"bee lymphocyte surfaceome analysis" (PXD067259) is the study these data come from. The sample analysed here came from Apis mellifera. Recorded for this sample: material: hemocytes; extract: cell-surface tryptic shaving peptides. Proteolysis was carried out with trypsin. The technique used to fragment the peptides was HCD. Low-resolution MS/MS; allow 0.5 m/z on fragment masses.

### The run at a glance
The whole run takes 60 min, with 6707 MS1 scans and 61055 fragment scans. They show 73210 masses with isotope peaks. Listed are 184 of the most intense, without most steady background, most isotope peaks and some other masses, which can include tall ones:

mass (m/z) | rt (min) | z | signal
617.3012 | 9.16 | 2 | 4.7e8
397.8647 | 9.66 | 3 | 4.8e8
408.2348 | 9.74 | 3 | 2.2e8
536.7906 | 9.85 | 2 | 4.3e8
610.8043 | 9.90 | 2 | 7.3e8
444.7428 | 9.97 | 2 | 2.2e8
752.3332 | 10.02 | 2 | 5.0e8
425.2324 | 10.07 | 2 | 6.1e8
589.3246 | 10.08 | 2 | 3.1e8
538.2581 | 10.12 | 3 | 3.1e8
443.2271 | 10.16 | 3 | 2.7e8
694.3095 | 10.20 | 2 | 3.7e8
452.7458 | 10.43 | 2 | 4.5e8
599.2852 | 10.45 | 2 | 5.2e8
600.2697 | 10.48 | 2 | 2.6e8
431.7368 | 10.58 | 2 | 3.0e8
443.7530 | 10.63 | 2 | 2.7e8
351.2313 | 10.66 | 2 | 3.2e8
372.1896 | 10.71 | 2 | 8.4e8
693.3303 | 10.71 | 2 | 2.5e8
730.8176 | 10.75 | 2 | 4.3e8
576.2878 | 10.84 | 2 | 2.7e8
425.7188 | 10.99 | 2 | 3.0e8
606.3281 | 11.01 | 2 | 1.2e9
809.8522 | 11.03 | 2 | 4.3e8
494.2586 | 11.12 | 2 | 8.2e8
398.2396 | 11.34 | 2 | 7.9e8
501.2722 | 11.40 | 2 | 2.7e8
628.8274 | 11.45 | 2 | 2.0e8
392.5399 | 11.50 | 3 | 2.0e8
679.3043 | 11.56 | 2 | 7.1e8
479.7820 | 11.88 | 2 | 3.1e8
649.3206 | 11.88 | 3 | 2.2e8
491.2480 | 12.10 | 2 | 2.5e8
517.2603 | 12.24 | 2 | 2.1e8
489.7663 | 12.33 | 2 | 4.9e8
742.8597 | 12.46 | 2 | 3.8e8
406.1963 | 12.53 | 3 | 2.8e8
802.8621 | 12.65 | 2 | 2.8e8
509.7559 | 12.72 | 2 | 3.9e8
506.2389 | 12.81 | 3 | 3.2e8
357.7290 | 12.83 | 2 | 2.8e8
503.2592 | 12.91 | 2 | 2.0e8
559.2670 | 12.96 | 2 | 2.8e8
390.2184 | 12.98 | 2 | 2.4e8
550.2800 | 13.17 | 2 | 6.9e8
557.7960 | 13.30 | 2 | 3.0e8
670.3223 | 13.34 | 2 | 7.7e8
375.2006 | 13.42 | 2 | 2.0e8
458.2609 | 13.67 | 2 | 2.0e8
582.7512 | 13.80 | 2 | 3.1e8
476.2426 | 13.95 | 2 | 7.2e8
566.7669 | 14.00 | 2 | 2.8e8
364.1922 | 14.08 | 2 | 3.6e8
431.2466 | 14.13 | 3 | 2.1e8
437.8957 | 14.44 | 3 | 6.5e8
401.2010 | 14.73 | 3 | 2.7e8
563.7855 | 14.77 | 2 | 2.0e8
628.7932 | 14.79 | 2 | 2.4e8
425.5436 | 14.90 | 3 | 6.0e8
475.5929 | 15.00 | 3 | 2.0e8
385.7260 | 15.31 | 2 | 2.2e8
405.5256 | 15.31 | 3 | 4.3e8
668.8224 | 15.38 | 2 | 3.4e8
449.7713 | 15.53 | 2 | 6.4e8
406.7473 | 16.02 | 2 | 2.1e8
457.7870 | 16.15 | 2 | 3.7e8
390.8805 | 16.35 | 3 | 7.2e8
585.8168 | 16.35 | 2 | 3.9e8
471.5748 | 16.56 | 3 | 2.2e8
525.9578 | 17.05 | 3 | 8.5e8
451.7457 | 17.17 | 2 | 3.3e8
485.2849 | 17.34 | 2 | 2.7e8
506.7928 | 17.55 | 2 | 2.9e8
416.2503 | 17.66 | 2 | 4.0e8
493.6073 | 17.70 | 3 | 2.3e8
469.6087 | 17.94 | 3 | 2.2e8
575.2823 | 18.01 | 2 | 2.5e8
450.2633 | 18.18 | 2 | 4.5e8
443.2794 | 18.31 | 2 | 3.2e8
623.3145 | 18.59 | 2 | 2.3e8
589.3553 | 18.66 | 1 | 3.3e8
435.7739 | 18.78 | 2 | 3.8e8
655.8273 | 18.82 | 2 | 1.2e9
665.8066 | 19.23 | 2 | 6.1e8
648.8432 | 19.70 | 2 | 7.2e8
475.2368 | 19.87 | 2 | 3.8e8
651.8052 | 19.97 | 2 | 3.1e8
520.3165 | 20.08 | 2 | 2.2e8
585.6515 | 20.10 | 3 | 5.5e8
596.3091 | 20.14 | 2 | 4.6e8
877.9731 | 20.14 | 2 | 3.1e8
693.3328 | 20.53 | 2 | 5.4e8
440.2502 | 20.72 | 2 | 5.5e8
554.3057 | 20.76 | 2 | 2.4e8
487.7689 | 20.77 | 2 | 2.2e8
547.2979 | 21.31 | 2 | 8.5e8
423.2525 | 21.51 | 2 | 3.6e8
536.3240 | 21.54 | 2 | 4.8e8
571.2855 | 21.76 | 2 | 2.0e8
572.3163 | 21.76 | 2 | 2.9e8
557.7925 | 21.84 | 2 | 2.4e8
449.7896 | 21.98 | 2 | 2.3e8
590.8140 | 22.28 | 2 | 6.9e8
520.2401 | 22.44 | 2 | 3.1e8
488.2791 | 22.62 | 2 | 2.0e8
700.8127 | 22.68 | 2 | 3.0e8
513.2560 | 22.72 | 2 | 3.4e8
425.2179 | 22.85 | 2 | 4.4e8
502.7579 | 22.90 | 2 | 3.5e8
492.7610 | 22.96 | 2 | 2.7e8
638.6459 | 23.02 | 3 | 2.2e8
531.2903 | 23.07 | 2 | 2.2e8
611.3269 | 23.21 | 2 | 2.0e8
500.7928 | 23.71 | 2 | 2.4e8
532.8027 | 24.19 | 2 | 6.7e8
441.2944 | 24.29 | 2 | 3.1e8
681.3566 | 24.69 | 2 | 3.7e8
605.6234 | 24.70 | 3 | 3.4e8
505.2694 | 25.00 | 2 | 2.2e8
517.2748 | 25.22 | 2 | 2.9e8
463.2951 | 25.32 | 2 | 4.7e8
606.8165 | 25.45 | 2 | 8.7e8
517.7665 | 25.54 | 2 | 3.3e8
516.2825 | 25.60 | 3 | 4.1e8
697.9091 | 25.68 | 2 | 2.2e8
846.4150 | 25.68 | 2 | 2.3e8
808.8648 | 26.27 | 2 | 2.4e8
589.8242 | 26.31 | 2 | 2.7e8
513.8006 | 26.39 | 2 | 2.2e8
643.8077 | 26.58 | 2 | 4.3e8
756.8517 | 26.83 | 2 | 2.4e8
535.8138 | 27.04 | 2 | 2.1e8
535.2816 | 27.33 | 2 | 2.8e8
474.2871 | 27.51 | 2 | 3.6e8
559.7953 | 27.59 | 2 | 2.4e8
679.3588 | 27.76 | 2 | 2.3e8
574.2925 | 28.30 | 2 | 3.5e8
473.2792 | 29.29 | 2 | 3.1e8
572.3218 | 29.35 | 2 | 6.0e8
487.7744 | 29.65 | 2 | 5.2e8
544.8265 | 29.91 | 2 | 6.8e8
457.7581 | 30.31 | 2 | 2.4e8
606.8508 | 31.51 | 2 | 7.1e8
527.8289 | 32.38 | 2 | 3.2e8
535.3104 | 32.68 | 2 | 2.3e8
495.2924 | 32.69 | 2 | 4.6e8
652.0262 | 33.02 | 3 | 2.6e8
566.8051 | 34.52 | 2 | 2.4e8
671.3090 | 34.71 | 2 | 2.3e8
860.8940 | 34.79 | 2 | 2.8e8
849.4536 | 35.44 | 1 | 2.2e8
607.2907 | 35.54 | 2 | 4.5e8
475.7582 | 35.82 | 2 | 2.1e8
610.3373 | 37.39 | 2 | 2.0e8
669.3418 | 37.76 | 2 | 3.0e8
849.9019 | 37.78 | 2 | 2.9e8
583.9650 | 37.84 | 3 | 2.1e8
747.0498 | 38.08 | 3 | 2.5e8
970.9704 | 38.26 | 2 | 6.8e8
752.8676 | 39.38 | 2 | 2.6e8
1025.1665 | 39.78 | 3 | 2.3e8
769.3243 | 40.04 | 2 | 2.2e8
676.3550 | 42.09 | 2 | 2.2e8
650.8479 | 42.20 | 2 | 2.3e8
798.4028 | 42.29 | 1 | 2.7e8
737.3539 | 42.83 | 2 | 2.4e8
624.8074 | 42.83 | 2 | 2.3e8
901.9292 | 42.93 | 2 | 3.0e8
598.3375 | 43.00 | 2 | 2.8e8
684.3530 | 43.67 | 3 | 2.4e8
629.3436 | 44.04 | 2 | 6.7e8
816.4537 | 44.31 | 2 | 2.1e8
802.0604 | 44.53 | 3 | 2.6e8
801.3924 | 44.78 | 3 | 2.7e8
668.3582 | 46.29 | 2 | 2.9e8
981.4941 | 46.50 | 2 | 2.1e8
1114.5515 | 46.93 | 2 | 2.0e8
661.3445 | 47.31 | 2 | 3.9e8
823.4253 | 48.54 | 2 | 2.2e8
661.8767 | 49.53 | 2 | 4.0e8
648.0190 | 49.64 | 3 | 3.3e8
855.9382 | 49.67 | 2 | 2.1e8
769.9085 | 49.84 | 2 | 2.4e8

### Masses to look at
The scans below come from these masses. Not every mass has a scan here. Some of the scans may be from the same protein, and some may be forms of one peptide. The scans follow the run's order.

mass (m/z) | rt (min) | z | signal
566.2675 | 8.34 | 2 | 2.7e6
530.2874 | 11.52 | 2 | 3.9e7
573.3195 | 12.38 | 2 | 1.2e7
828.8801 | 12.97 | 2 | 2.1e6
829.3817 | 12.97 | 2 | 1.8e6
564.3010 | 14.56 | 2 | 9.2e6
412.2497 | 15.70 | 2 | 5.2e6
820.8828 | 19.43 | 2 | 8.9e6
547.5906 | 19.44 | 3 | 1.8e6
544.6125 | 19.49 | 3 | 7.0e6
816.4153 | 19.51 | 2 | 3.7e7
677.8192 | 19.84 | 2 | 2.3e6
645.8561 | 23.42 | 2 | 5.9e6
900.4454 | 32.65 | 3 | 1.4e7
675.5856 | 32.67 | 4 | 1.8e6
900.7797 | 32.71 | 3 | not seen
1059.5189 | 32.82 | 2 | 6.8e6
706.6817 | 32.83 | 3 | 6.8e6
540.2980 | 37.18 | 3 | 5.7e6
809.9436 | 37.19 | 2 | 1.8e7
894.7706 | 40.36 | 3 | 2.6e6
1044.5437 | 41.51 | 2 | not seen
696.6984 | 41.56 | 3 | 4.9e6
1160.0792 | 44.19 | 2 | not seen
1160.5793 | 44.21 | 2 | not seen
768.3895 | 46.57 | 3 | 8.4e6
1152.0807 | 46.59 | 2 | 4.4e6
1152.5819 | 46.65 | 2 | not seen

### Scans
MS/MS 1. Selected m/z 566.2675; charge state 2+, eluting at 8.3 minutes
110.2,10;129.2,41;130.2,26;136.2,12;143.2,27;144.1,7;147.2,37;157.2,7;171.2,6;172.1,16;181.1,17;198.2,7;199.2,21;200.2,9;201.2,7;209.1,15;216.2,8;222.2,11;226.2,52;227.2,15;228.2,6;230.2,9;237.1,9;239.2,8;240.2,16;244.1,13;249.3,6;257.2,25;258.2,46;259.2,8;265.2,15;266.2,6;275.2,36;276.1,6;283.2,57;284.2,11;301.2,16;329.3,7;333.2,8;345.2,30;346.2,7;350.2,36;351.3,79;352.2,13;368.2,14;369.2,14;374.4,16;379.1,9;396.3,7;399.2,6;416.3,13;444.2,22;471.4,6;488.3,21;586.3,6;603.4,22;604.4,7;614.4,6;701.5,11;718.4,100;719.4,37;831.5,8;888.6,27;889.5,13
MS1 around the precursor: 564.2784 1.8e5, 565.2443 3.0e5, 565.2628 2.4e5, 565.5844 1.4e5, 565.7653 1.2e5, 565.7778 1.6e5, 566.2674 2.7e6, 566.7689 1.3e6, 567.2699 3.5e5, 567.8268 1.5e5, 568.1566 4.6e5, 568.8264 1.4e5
Assigned peaks:
129.2	y1-H2O
147.2	y1
216.2	a2
226.2	b2-H2O
244.1	b2
257.2	y2-H2O
258.2	y2-NH3
275.2	y2
283.2	b3-H2O
301.2	b3
374.4	y3
396.3	b4-H2O
416.3	y7²⁺
471.4	y4-NH3
488.3	y4
586.3	y5-NH3
603.4	y5
604.4	y5 isotope
718.4	y6
719.4	y6 isotope
831.5	y7
888.6	y8
889.5	y8 isotope
Top candidate: ENGIDDNVQK, 99%
Source protein: Kinectin isoform X1 (LOC409414, A0A7M7L2R2)

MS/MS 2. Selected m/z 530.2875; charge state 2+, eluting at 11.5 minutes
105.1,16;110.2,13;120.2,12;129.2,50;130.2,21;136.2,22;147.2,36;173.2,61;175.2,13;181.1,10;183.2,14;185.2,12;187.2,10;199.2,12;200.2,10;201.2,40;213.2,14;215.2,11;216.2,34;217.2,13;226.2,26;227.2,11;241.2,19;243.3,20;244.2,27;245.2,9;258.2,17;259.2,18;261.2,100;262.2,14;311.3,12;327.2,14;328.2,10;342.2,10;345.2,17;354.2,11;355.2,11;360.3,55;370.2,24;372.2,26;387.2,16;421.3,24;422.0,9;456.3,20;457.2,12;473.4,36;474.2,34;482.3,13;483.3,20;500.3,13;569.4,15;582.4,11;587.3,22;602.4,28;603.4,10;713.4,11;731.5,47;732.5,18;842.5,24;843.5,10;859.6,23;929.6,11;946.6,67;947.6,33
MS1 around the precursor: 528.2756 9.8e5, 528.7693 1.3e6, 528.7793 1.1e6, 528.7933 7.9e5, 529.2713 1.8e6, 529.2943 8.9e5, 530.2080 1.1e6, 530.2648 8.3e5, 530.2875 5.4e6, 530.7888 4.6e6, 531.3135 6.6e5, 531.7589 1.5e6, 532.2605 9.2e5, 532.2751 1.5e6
Assigned peaks:
129.2	y1-H2O
147.2	y1
173.2	a2
183.2	b2-H2O
201.2	b2
243.3	y2-H2O
244.2	y2-NH3
261.2	y2
311.3	b3-H2O
360.3	y3
473.4	y4
569.4	b5-H2O
587.3	b5
602.4	y5
603.4	y5 isotope
713.4	y6-H2O
731.5	y6
732.5	y6 isotope
842.5	y7-NH3
843.5	y7-NH3 isotope
859.6	y7
946.6	y8
947.6	y8 isotope
Top candidate: ISQEELVNK, 99%
Source protein: Kinectin isoform X1 (LOC409414, A0A7M7L2R2)

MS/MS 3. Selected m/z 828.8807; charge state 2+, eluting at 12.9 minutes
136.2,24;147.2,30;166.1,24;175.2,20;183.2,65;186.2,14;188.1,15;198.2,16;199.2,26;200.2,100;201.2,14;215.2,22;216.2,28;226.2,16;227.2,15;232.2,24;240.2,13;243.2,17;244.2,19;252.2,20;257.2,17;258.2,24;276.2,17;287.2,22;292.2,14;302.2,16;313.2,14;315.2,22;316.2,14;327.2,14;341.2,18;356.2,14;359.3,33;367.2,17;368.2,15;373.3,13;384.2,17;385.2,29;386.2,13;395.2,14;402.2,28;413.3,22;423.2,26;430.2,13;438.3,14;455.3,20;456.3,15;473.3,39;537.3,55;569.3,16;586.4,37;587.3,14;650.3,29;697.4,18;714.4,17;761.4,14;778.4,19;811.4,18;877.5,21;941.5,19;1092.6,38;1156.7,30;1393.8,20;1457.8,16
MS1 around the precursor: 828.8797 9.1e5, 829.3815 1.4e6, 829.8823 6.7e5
Assigned peaks:
136.2	imm(Y)
147.2	y1
183.2	b2-NH3
200.2	b2
258.2	y2-H2O
276.2	y2
287.2	b3
384.2	b4-H2O
385.2	b4-NH3
402.2	b4
423.2	y3
473.3	a5
537.3	y4
650.3	y5
761.4	y6-NH3
778.4	y6
941.5	y7
1092.6	a10
1156.7	y9
1457.8	y12
Top candidate: AQSDVNTYQLNM[Oxidation]EK, 99%
Source protein: Kinectin isoform X1 (LOC409414, A0A7M7L2R2)

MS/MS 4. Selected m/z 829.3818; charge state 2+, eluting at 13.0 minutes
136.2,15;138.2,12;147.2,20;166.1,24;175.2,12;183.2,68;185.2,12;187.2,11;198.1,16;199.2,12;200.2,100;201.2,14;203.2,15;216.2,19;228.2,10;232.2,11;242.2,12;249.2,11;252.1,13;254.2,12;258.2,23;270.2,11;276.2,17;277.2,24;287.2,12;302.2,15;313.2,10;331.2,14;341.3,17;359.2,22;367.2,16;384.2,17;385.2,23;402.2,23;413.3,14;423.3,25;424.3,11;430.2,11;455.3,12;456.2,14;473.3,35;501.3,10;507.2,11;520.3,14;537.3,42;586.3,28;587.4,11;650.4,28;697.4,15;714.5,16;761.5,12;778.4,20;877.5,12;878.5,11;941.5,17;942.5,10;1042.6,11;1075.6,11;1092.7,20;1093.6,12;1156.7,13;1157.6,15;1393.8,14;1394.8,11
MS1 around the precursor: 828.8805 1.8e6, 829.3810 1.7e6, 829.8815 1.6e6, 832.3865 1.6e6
Assigned peaks:
136.2	imm(Y)
147.2	y1
183.2	b2-NH3
200.2	b2
258.2	y2-H2O
270.2	b3-NH3
276.2	y2
287.2	b3
384.2	b4-H2O
385.2	b4-NH3
402.2	b4
423.3	y3
473.3	a5
501.3	b5
520.3	y4-NH3
537.3	y4
650.4	y5
778.4	y6
941.5	y7
942.5	y7 isotope
1042.6	y8
1156.7	y9
Top candidate: AQSDVNTYQLNM[Oxidation]EK isolated at M+1, 99%
Source protein: Kinectin isoform X1 (LOC409414, A0A7M7L2R2)

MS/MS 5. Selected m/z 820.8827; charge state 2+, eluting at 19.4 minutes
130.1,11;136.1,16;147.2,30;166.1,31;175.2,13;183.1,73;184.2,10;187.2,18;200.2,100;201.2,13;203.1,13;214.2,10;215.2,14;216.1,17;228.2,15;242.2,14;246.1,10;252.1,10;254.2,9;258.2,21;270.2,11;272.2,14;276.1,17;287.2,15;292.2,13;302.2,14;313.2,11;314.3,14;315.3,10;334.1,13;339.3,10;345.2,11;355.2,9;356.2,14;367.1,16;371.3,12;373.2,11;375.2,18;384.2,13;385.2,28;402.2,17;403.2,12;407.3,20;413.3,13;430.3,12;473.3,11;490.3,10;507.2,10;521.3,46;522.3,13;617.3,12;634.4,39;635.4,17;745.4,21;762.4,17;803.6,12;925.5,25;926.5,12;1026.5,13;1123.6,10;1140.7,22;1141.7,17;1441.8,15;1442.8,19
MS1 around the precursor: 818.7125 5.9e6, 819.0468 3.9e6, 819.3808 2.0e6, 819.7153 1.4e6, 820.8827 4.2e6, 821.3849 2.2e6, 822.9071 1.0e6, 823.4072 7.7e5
Against scan 3, this peptide measures about 16.00 Da lighter. Shared peaks include scan 3's b2, b3, b4, y1 and y2. Shifted by that mass: that scan's y3 to 407.3, y4 to 521.3, y5 to 634.4, y6 to 762.4, y7 to 925.5.
Assigned peaks:
136.1	imm(Y)
147.2	y1
183.1	b2-NH3
200.2	b2
258.2	y2-H2O
270.2	b3-NH3
276.1	y2
287.2	b3
384.2	b4-H2O
385.2	b4-NH3
402.2	b4
407.3	y3
473.3	a5
521.3	y4
522.3	y4 isotope
634.4	y5
635.4	y5 isotope
762.4	y6
925.5	y7
926.5	y7 isotope
1026.5	y8
1123.6	y9-NH3
1140.7	y9
1141.7	y9 isotope
1441.8	y12
Top candidate: AQSDVNTYQLNMEK, 99%
Source protein: Kinectin isoform X1 (LOC409414, A0A7M7L2R2)

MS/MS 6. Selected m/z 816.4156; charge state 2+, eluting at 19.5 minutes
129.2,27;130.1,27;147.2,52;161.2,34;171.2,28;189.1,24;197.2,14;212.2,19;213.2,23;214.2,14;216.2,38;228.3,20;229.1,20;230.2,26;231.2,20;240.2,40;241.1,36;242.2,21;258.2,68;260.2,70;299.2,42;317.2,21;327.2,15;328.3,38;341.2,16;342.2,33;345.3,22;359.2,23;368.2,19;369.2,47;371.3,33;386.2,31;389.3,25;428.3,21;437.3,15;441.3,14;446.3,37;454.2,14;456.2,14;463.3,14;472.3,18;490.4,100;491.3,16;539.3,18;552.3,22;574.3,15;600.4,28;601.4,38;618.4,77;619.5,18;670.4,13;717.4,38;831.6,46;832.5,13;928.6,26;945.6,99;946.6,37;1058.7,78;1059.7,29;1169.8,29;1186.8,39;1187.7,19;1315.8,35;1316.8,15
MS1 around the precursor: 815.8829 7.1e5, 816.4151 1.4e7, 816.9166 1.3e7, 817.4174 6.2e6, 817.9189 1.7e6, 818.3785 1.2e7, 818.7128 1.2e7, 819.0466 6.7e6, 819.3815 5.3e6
Assigned peaks:
129.2	y1-H2O
147.2	y1
161.2	a2
171.2	b2-H2O
189.1	b2
260.2	y2
299.2	b3-H2O
317.2	b3
371.3	y3-H2O
389.3	y3
428.3	b4-H2O
446.3	b4
472.3	y4-H2O
490.4	y4
491.3	y4 isotope
574.3	b5
600.4	y5-H2O
601.4	y5-NH3
618.4	y5
619.5	y5 isotope
670.4	b6-NH3
717.4	y6
831.6	y7
832.5	y7 isotope
928.6	y8-NH3
945.6	y8
946.6	y8 isotope
1058.7	y9
1059.7	y9 isotope
1186.8	y10
1187.7	y10 isotope
1315.8	y11
1316.8	y11 isotope
Top candidate: TSQEQLNNVQTELK, 99%
Source protein: Kinectin isoform X1 (LOC409414, A0A7M7L2R2)

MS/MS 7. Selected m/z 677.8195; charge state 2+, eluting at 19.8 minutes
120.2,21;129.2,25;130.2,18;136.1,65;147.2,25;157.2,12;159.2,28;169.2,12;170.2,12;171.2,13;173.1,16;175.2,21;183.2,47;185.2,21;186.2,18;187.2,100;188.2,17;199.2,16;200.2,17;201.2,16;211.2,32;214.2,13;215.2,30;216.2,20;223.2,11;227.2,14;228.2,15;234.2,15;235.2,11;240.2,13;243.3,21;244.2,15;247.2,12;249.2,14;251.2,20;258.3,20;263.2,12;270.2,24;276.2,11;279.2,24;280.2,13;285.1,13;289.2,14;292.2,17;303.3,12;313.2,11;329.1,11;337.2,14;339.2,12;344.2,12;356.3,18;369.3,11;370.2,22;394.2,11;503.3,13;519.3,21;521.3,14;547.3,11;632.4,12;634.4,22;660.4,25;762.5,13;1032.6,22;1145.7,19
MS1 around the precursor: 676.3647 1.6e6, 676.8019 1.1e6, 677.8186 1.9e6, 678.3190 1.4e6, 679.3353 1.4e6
Compared with scan 5, the neutral mass is about 286.13 Da lighter. Shared peaks include that scan's y1, y2, y4, y5 and y6.
Assigned peaks:
129.2	y1-H2O
136.1	imm(Y)
147.2	y1
187.2	a2
215.2	b2
258.3	y2-H2O
276.2	y2
329.1	b3
503.3	y4-H2O
521.3	y4
634.4	y5
762.5	y6
Top candidate: DVNTYQLNMEK, 99%
Source protein: Kinectin isoform X1 (LOC409414, A0A7M7L2R2)

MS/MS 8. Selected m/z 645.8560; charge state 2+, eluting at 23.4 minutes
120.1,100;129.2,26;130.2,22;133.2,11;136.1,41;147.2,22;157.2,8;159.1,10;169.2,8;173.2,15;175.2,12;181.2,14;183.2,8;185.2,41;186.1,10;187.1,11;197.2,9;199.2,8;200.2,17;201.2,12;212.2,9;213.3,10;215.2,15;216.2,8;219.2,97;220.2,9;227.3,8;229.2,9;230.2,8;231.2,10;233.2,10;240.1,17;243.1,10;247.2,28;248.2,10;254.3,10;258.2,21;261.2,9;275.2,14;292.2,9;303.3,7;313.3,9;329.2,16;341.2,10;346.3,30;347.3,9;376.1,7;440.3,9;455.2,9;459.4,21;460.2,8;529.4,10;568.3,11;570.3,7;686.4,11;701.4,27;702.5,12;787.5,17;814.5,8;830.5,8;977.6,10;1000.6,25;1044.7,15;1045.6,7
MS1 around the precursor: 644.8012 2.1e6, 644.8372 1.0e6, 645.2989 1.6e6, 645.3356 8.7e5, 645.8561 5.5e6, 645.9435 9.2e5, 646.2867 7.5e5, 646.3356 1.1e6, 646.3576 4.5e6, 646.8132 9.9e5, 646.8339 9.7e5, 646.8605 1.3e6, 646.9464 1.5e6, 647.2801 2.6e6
Assigned peaks:
129.2	y1-H2O
147.2	y1
219.2	a2
229.2	b2-H2O
247.2	b2
258.2	y2-NH3
275.2	y2
329.2	y3-NH3
346.3	y3
376.1	b3
459.4	y4
460.2	y4 isotope
686.4	y6
701.4	b6-H2O
702.5	b6-H2O isotope
787.5	y7
814.5	b7-H2O
1044.7	y9
1045.6	y9 isotope
Top candidate: FVEQTNLLAQK, 99%
Source protein: Kinectin isoform X1 (LOC409414, A0A7M7L2R2)

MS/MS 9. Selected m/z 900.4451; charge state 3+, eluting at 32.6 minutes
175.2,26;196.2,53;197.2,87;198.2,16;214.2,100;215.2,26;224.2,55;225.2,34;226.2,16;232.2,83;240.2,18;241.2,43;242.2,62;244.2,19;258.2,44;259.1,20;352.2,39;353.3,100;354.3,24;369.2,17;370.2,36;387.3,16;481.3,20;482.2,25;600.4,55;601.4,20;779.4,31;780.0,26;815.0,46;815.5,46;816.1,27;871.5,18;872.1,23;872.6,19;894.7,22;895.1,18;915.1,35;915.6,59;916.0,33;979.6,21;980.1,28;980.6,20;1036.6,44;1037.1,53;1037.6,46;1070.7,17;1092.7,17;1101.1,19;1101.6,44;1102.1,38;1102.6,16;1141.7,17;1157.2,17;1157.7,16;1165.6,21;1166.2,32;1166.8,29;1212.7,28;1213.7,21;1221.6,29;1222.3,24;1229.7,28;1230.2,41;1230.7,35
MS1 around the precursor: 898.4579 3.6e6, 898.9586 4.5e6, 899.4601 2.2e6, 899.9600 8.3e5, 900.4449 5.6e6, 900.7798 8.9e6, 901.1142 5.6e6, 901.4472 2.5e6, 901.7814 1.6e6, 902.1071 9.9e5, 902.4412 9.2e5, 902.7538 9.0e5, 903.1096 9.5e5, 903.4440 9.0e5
Assigned peaks:
175.2	y1
214.2	a2 or y2-H2O
232.2	y2
242.2	b2
352.2	b3-H2O
370.2	b3
481.3	b4-H2O
482.2	b4-NH3
600.4	y6
601.4	y6 isotope
779.4	y15²⁺
815.0	y16²⁺
871.5	y17²⁺ or b7
894.7	parent-H2O³⁺
915.1	y18²⁺
979.6	y19²⁺
1036.6	y20²⁺
1101.1	y21²⁺
1141.7	y11-NH3
1165.6	y22²⁺
1212.7	b11-NH3 or y12-NH3
Top candidate: QLQEENESLASQLAATTERPAAEGR, 99%
Source protein: Kinectin isoform X1 (LOC409414, A0A7M7L2R2)

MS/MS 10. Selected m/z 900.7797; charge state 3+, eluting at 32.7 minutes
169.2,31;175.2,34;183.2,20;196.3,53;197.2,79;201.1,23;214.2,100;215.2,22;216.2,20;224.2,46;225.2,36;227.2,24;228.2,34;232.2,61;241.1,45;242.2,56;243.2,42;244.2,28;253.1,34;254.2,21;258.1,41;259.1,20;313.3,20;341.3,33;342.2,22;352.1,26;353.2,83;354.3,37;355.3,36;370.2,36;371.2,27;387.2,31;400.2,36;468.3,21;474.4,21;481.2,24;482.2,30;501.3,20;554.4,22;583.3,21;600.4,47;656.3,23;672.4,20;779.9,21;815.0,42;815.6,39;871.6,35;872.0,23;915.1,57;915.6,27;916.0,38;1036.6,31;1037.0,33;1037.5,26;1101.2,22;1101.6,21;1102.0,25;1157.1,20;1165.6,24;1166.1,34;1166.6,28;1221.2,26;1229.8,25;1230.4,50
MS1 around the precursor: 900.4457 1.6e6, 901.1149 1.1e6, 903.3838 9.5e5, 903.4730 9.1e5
Assigned peaks:
175.2	y1
214.2	a2 or y2-H2O
224.2	b2-H2O
232.2	y2
242.2	b2
353.2	b3-NH3
370.2	b3
481.2	b4-H2O
583.3	y6-NH3
600.4	y6
672.4	y13²⁺
815.0	y16²⁺
871.6	y17²⁺
915.1	y18²⁺
1036.6	y20²⁺
1101.2	y21²⁺
1165.6	y22²⁺
1229.8	y23²⁺ or y12
Top candidate: QLQEENESLASQLAATTERPAAEGR isolated at M+1, 95%
Source protein: Kinectin isoform X1 (LOC409414, A0A7M7L2R2)

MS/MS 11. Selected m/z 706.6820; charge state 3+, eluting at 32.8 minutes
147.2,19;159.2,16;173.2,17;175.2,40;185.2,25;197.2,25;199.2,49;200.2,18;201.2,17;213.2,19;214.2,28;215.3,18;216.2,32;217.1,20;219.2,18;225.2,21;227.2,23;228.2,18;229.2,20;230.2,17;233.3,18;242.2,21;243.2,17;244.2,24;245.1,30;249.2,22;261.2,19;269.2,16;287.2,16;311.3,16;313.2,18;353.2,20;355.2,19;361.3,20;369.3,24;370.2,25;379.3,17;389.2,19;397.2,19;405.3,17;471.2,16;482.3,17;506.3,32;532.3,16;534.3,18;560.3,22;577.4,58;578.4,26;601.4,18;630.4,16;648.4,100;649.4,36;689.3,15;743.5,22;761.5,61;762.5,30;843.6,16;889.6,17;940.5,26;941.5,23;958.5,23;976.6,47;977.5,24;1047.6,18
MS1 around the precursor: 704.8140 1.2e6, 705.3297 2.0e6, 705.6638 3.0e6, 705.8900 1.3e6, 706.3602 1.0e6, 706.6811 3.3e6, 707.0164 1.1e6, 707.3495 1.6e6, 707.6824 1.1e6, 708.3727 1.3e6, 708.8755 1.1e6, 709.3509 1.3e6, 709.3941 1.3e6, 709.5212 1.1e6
Compared with scan 9, this peptide measures about 581.29 Da lighter. Shared peaks include that scan's b2, b3 and y1.
Assigned peaks:
175.2	y1
214.2	a2
242.2	b2
287.2	y2-NH3
353.2	b3-NH3
370.2	b3
405.3	y3
482.3	b4-NH3
506.3	y4
560.3	y5-NH3
577.4	y5
578.4	y5 isotope
630.4	y6-H2O
648.4	y6
649.4	y6 isotope
743.5	y7-H2O
761.5	y7
762.5	y7 isotope
889.6	y8
958.5	b8
976.6	y9
977.5	y9 isotope
1047.6	y10
Top candidate: QLQEENESLASQLAATTER, 99%
Source protein: Kinectin isoform X1 (LOC409414, A0A7M7L2R2)

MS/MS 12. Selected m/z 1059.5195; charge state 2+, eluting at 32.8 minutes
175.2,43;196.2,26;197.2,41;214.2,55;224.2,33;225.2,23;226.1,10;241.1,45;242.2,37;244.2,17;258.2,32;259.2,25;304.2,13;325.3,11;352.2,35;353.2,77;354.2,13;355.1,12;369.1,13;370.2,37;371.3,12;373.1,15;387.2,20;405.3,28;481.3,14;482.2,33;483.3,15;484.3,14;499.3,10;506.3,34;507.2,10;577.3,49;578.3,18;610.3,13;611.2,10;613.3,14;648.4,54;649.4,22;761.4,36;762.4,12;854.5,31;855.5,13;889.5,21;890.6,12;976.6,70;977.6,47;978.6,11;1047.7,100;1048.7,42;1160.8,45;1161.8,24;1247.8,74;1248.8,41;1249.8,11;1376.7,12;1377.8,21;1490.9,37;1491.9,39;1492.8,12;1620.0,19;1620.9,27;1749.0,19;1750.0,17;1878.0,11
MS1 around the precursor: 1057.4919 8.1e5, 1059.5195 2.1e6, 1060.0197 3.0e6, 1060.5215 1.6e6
The same neutral mass as scan 11, in a different charge state and at about the same time. Recurring here: that scan's y3, y4, y5, y6, y7, y8, y9 and y10.
Assigned peaks:
175.2	y1
214.2	a2
224.2	b2-H2O
304.2	y2
352.2	b3-H2O
353.2	b3-NH3
354.2	b3-NH3 isotope
370.2	b3
371.3	b3 isotope
405.3	y3
481.3	b4-H2O
482.2	b4-NH3
483.3	b4-NH3 isotope
499.3	b4
506.3	y4
507.2	y4 isotope
577.3	y5
578.3	y5 isotope
610.3	b5-H2O
648.4	y6
649.4	y6 isotope
761.4	y7
762.4	y7 isotope
854.5	b7-NH3
855.5	b7-NH3 isotope
889.5	y8
890.6	y8 isotope
976.6	y9
977.6	y9 isotope
1047.7	y10
1048.7	y10 isotope
1160.8	y11
1161.8	y11 isotope
1247.8	y12
1248.8	y12 isotope
1376.7	y13
1490.9	y14
1491.9	y14 isotope
1620.0	y15
1749.0	y16
1750.0	y16 isotope
Top candidate: QLQEENESLASQLAATTER, 99%
Source protein: Kinectin isoform X1 (LOC409414, A0A7M7L2R2)

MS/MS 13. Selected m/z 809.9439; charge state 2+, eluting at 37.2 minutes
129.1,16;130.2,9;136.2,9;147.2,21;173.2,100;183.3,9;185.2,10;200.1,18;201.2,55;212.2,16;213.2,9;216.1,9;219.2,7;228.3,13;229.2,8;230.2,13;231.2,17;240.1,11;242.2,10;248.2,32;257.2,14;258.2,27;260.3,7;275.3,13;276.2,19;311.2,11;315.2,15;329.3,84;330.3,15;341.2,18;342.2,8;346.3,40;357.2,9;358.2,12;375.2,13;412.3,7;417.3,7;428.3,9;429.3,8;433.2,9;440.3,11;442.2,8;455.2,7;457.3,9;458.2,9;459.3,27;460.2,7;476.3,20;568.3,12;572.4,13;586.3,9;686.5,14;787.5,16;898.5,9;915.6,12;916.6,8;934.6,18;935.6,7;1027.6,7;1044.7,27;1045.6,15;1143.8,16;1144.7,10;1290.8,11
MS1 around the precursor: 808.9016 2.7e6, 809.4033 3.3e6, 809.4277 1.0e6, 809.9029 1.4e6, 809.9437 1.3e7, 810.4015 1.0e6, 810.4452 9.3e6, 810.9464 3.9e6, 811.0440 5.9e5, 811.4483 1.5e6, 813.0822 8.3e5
Compared with scan 8, the neutral mass is about 328.18 Da heavier. The peaks in common include scan 8's y1, y2, y3, y4, y7 and y9.
Assigned peaks:
129.1	y1-H2O
147.2	y1
173.2	a2
201.2	b2
257.2	y2-H2O
258.2	y2-NH3
275.3	y2
311.2	b3-H2O
329.3	b3
346.3	y3
442.2	y4-NH3
459.3	y4
460.2	y4 isotope
476.3	b4
572.4	y5
686.5	y6 or b6-H2O
787.5	y7
898.5	y8-NH3
915.6	y8
1027.6	y9-NH3
1044.7	y9
1045.6	y9 isotope
1143.8	y10
1144.7	y10 isotope
1290.8	y11
Top candidate: SIQFVEQTNLLAQK, 99%
Source protein: Kinectin isoform X1 (LOC409414, A0A7M7L2R2)

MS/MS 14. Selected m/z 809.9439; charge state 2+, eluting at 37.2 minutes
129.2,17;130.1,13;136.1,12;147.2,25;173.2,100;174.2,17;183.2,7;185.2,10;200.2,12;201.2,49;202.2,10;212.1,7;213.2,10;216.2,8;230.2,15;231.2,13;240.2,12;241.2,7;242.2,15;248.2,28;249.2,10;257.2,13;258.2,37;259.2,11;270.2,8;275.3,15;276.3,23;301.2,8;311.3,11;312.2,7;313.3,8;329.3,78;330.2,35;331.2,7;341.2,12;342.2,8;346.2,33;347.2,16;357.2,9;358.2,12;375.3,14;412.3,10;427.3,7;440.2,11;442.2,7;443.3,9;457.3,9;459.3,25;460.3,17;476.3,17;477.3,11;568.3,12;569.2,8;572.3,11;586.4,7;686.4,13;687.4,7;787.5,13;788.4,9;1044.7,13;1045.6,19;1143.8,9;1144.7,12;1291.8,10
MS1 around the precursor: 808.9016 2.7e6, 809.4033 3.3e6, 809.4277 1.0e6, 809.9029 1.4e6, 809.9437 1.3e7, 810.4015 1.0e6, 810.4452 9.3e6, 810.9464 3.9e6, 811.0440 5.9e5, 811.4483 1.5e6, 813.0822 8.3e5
Same precursor as scan 13 and at about the same time. Shared peaks include that scan's b4, y1, y2, y3, y4, y7, y9 and y10.
Assigned peaks:
129.2	y1-H2O
147.2	y1
173.2	a2
183.2	b2-H2O
201.2	b2
257.2	y2-H2O
258.2	y2-NH3
275.3	y2
301.2	a3
311.3	b3-H2O
329.3	b3
346.2	y3
442.2	y4-NH3
459.3	y4
476.3	b4
572.3	y5 or y10²⁺
686.4	b6-H2O or y6
787.5	y7
1044.7	y9
1143.8	y10
Top candidate: SIQFVEQTNLLAQK, 99%
Source protein: Kinectin isoform X1 (LOC409414, A0A7M7L2R2)

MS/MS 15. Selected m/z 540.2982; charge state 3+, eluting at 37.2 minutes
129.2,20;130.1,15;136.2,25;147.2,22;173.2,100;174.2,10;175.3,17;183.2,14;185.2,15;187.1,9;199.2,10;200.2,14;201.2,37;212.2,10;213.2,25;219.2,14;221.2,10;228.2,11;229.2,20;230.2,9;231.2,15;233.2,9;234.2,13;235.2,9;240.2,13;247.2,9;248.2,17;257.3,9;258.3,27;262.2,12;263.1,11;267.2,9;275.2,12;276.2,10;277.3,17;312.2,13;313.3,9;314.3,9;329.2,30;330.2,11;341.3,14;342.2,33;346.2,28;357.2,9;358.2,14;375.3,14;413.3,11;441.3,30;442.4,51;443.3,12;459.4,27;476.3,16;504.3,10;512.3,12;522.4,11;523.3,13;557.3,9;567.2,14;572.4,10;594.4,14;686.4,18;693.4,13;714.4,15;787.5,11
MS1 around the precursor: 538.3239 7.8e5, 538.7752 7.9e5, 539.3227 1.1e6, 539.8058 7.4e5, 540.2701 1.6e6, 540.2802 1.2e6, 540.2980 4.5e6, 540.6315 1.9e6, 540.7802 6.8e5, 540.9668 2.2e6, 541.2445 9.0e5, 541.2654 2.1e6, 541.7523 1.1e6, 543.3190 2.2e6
The same neutral mass as scan 13, in a different charge state and at about the same time. Shared peaks include scan 13's b3, b4, y1, y2, y3, y4, y5 and y7.
Assigned peaks:
147.2	y1
173.2	a2
201.2	b2
275.2	y2
312.2	b3-NH3
329.2	b3
346.2	y3
441.3	y4-H2O
459.4	y4
476.3	b4
557.3	b5-H2O
572.4	y5
686.4	y6
787.5	y7
Top candidate: SIQFVEQTNLLAQK, 99%
Source protein: Kinectin isoform X1 (LOC409414, A0A7M7L2R2)

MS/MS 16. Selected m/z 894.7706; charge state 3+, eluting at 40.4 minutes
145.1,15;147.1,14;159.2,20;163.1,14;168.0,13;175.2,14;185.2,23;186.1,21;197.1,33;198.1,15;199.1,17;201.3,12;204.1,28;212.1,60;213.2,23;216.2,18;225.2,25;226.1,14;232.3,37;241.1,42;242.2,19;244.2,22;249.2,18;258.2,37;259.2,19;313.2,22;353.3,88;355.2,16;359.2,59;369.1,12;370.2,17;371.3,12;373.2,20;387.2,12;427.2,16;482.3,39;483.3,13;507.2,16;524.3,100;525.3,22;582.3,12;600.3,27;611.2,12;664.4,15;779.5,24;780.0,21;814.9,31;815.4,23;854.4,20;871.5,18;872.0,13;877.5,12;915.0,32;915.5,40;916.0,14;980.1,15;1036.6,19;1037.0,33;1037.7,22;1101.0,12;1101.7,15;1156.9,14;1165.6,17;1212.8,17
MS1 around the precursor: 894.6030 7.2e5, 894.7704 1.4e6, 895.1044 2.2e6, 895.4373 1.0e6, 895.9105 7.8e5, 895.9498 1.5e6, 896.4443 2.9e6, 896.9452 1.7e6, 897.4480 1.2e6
Compared with scan 9, the neutral mass is about 17.02 Da lighter. Recurring here: that scan's y2, y6, y15²⁺, y16²⁺, y18²⁺, y20²⁺, y21²⁺ and y22²⁺. Moved by the same mass: that scan's b2 to 225.2, b3 to 353.3.
Assigned peaks:
175.2	y1
197.1	a2
225.2	b2
232.3	y2
353.3	b3
482.3	b4
483.3	b4 isotope
582.3	y6-H2O
600.3	y6
611.2	b5
779.5	y15²⁺
814.9	y16²⁺
854.4	b7
871.5	y17²⁺
915.5	y18²⁺
1037.0	y20²⁺
1101.0	y21²⁺
1165.6	y22²⁺
Top candidate: [Gln->pyro-Glu]-QLQEENESLASQLAATTERPAAEGR, 99%
Source protein: Kinectin isoform X1 (LOC409414, A0A7M7L2R2)

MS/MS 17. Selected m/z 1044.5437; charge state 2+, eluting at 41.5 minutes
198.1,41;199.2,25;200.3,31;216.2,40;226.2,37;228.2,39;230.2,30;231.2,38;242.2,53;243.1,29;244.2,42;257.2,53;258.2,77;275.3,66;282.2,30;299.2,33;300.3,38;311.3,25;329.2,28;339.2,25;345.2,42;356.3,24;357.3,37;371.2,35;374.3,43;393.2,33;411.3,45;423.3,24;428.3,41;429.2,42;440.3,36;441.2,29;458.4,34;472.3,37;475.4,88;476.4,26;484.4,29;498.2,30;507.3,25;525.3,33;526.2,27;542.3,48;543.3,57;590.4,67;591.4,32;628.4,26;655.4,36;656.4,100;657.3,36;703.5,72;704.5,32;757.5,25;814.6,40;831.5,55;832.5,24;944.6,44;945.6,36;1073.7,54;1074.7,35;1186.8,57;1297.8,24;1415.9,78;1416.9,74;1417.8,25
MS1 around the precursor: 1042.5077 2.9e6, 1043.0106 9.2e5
Assigned peaks:
198.1	b2-H2O
216.2	b2
257.2	y2-H2O
275.3	y2
299.2	b3-H2O
356.3	y3-H2O
374.3	y3
428.3	b4-H2O
475.4	y4
476.4	y4 isotope
542.3	b5-H2O
543.3	b5-NH3
590.4	y5
591.4	y5 isotope
655.4	b6-H2O
656.4	b6-NH3
657.3	b6-NH3 isotope
703.5	y6
704.5	y6 isotope
757.5	b7-NH3
831.5	y7
832.5	y7 isotope
944.6	y8
1073.7	y9
1074.7	y9 isotope
1186.8	y10
1297.8	y11-NH3
1415.9	y12
1416.9	y12 isotope
Top candidate: QSTENITQLEIQLDTVQK, 99%
Source protein: Kinectin isoform X1 (LOC409414, A0A7M7L2R2)

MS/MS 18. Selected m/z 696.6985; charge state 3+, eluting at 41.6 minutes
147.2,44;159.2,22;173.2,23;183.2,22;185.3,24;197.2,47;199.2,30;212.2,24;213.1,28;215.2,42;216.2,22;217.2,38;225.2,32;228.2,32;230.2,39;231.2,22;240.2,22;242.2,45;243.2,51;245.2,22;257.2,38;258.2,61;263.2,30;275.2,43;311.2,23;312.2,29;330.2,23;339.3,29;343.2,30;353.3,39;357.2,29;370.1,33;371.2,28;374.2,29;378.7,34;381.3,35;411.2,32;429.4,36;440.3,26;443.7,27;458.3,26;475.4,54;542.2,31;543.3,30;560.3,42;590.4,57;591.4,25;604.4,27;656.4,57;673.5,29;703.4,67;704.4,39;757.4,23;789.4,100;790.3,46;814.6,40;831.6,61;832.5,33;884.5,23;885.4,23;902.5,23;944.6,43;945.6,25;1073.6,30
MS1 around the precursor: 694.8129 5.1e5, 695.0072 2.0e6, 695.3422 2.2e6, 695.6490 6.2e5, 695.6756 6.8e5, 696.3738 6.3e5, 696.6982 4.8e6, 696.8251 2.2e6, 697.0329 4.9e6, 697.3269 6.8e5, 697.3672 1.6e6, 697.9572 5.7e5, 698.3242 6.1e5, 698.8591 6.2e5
The same neutral mass as scan 17, at another charge and at about the same time. The peaks in common include that scan's y2, y3, y4, y5, y6, y7, y8 and y9.
Assigned peaks:
147.2	y1
159.2	b3²⁺
257.2	y2-H2O
275.2	y2
374.2	y3
458.3	y4-NH3
475.4	y4
560.3	b5
590.4	y5
591.4	y5 isotope
656.4	b6-NH3
673.5	b6
703.4	y6
704.4	y6 isotope
757.4	b7-NH3
831.6	y7
832.5	y7 isotope
884.5	b8-H2O
902.5	b8
944.6	y8
945.6	y8 isotope
1073.6	y9
Top candidate: QSTENITQLEIQLDTVQK, 99%
Source protein: Kinectin isoform X1 (LOC409414, A0A7M7L2R2)

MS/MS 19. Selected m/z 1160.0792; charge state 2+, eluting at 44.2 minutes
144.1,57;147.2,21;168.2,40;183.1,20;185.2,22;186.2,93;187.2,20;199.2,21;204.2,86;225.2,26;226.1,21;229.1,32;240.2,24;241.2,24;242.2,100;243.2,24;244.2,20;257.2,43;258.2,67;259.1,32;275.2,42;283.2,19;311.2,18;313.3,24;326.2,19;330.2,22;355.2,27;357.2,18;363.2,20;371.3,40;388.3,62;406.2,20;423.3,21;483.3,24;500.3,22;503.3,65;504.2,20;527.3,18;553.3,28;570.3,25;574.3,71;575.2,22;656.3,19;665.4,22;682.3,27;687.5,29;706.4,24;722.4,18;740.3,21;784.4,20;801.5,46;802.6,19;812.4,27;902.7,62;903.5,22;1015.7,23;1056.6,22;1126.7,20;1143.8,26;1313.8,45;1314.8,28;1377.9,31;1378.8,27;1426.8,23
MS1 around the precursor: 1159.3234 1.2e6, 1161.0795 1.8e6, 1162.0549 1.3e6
Assigned peaks:
147.2	y1
225.2	b2-NH3
242.2	b2
257.2	y2-H2O
258.2	y2-NH3
275.2	y2
371.3	b3
388.3	y3
483.3	b4-NH3
500.3	b4
503.3	y4
504.2	y4 isotope
574.3	y5
575.2	y5 isotope
687.5	y6
784.4	y7-NH3
801.5	y7
802.6	y7 isotope
812.4	b7-NH3
902.7	y8
903.5	y8 isotope
1015.7	y9
1143.8	y10
1377.9	y12
1378.8	y12 isotope
Top candidate: LQEENNTLSM[Oxidation]QLTNLADLQK, 99%
Source protein: Kinectin isoform X1 (LOC409414, A0A7M7L2R2)

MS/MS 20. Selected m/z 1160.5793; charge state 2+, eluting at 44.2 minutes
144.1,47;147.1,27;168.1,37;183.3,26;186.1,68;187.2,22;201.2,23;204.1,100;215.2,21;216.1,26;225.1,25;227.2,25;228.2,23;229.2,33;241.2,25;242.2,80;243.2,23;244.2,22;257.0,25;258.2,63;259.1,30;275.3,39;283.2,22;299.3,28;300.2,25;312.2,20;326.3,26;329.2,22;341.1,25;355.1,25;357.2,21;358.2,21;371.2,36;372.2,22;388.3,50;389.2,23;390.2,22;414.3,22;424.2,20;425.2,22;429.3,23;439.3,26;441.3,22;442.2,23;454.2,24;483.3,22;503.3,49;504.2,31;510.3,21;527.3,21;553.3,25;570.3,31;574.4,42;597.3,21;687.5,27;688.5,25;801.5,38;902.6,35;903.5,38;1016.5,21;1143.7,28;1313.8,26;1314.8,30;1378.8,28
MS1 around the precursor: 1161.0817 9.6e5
Assigned peaks:
147.1	y1
225.1	b2-NH3
242.2	b2
258.2	y2-NH3
275.3	y2
371.2	b3
388.3	y3
483.3	b4-NH3
503.3	y4
574.4	y5
597.3	b5-NH3
687.5	y6
801.5	y7
902.6	y8
1143.7	y10
Top candidate: LQEENNTLSM[Oxidation]QLTNLADLQK isolated at M+1, 98%
Source protein: Kinectin isoform X1 (LOC409414, A0A7M7L2R2)

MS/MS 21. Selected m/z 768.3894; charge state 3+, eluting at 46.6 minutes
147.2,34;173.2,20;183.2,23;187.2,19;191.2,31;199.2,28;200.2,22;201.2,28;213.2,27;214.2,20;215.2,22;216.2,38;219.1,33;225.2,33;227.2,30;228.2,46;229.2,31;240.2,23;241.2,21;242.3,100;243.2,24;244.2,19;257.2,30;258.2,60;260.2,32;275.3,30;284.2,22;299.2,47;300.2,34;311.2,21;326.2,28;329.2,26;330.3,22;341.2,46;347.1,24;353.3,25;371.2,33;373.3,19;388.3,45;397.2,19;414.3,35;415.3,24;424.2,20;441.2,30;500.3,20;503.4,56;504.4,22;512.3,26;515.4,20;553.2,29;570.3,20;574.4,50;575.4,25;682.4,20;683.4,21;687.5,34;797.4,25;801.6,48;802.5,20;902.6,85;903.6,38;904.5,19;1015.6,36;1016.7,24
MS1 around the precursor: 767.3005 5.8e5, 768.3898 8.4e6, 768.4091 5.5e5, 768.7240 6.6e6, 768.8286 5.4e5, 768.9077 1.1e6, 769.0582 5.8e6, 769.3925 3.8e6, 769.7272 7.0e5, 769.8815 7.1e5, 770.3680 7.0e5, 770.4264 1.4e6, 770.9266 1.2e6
Against scan 19, this peptide measures about 16.00 Da lighter. Recurring here: that scan's y2, y3, y4, y5, y6, y7, y8 and y9.
Assigned peaks:
147.2	y1
225.2	b2-NH3
242.3	b2
257.2	y2-H2O
275.3	y2
353.3	b3-H2O
371.2	b3
388.3	y3
500.3	b4
503.4	y4
504.4	y4 isotope
574.4	y5
575.4	y5 isotope
687.5	y6
801.6	y7
802.5	y7 isotope
902.6	y8
903.6	y8 isotope
1015.6	y9
1016.7	y9 isotope
Top candidate: LQEENNTLSMQLTNLADLQK, 99%
Source protein: Kinectin isoform X1 (LOC409414, A0A7M7L2R2)

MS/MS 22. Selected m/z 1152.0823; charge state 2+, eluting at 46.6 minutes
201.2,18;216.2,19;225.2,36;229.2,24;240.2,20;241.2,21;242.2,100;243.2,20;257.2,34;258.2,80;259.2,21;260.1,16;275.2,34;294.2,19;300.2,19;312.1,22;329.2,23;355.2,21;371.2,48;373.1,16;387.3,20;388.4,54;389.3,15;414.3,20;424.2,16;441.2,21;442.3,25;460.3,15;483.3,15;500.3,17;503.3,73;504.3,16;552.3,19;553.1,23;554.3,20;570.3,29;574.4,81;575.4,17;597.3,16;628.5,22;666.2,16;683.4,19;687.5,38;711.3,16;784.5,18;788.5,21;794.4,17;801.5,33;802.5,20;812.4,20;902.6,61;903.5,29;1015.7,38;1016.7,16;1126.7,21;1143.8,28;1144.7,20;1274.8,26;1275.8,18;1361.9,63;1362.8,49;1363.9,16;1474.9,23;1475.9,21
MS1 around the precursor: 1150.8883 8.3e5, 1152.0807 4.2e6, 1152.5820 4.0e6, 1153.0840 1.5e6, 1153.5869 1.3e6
The same neutral mass as scan 21, at another charge and at about the same time. The peaks in common include scan 21's y2, y3, y4, y5, y6, y7, y8 and y9.
Assigned peaks:
225.2	b2-NH3
242.2	b2
257.2	y2-H2O
258.2	y2-NH3
275.2	y2
371.2	b3
388.4	y3
389.3	y3 isotope
483.3	b4-NH3
500.3	b4
503.3	y4
504.3	y4 isotope
574.4	y5
575.4	y5 isotope
597.3	b5-NH3
687.5	y6
711.3	b6-NH3
784.5	y7-NH3
788.5	y14²⁺
801.5	y7
802.5	y7 isotope
812.4	b7-NH3
902.6	y8
903.5	y8 isotope
1015.7	y9
1016.7	y9 isotope
1126.7	y10-NH3
1143.8	y10
1144.7	y10 isotope
1274.8	y11
1275.8	y11 isotope
1361.9	y12
1362.8	y12 isotope
1474.9	y13
1475.9	y13 isotope
Top candidate: LQEENNTLSMQLTNLADLQK, 99%
Source protein: Kinectin isoform X1 (LOC409414, A0A7M7L2R2)

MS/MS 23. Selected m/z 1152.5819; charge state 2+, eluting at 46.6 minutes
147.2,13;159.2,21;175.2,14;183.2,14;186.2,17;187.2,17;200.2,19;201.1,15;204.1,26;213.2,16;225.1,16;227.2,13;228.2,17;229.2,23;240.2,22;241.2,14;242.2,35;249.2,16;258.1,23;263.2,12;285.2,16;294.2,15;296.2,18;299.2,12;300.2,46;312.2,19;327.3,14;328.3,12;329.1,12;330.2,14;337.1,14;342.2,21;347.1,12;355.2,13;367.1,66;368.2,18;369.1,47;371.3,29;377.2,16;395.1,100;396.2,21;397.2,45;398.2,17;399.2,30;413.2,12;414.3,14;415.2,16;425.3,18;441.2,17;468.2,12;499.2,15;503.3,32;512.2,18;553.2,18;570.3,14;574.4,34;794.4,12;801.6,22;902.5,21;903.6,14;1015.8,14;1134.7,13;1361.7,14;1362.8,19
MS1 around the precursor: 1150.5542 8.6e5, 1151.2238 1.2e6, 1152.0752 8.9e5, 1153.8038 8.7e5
Assigned peaks:
147.2	y1
225.1	b2-NH3
242.2	b2
371.3	b3
503.3	y4
574.4	y5
801.6	y7
902.5	y8 or y16²⁺
1015.8	y9
1361.7	y12
Top candidate: LQEENNTLSMQLTNLADLQK isolated at M+1, 90%
Source protein: Kinectin isoform X1 (LOC409414, A0A7M7L2R2)

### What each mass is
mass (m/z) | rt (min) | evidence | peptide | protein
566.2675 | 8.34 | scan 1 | ENGIDDNVQK | Kinectin isoform X1 (A0A7M7L2R2)
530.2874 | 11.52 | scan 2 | ISQEELVNK | Kinectin isoform X1 (A0A7M7L2R2)
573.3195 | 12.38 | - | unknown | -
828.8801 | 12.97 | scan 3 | AQSDVNTYQLNM[Oxidation]EK | Kinectin isoform X1 (A0A7M7L2R2)
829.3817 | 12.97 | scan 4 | AQSDVNTYQLNM[Oxidation]EK isolated at M+1 | Kinectin isoform X1 (A0A7M7L2R2)
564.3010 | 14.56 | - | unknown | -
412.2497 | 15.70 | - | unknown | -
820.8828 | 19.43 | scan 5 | AQSDVNTYQLNMEK | Kinectin isoform X1 (A0A7M7L2R2)
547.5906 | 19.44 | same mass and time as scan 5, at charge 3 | AQSDVNTYQLNMEK | Kinectin isoform X1 (A0A7M7L2R2)
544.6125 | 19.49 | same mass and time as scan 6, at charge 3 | TSQEQLNNVQTELK | Kinectin isoform X1 (A0A7M7L2R2)
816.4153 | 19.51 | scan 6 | TSQEQLNNVQTELK | Kinectin isoform X1 (A0A7M7L2R2)
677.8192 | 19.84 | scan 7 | DVNTYQLNMEK | Kinectin isoform X1 (A0A7M7L2R2)
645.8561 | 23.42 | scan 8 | FVEQTNLLAQK | Kinectin isoform X1 (A0A7M7L2R2)
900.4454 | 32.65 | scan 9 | QLQEENESLASQLAATTERPAAEGR | Kinectin isoform X1 (A0A7M7L2R2)
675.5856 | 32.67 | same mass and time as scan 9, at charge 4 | QLQEENESLASQLAATTERPAAEGR | Kinectin isoform X1 (A0A7M7L2R2)
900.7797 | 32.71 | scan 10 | QLQEENESLASQLAATTERPAAEGR isolated at M+1 | Kinectin isoform X1 (A0A7M7L2R2)
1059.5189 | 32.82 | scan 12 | QLQEENESLASQLAATTER | Kinectin isoform X1 (A0A7M7L2R2)
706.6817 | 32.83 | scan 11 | QLQEENESLASQLAATTER | Kinectin isoform X1 (A0A7M7L2R2)
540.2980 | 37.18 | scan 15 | SIQFVEQTNLLAQK | Kinectin isoform X1 (A0A7M7L2R2)
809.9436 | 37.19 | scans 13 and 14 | SIQFVEQTNLLAQK | Kinectin isoform X1 (A0A7M7L2R2)
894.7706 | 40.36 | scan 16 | [Gln->pyro-Glu]-QLQEENESLASQLAATTERPAAEGR | Kinectin isoform X1 (A0A7M7L2R2)
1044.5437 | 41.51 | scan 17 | QSTENITQLEIQLDTVQK | Kinectin isoform X1 (A0A7M7L2R2)
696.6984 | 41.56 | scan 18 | QSTENITQLEIQLDTVQK | Kinectin isoform X1 (A0A7M7L2R2)
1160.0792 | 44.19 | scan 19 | LQEENNTLSM[Oxidation]QLTNLADLQK | Kinectin isoform X1 (A0A7M7L2R2)
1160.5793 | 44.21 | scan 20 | LQEENNTLSM[Oxidation]QLTNLADLQK isolated at M+1 | Kinectin isoform X1 (A0A7M7L2R2)
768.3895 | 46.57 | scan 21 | LQEENNTLSMQLTNLADLQK | Kinectin isoform X1 (A0A7M7L2R2)
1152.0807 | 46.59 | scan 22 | LQEENNTLSMQLTNLADLQK | Kinectin isoform X1 (A0A7M7L2R2)
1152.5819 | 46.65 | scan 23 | LQEENNTLSMQLTNLADLQK isolated at M+1 | Kinectin isoform X1 (A0A7M7L2R2)

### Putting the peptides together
- Scans 1, 2, 3, 4, 5, 6, 7, 8, 9, 10, 11, 12, 13, 14, 15, 16, 17, 18, 19, 20, 21, 22 and 23: 11 peptides of Kinectin isoform X1 (LOC409414, A0A7M7L2R2). These scans cover residues 626-634, 640-671, 690-703, 759-778 and 782-830 of its 1272 residues.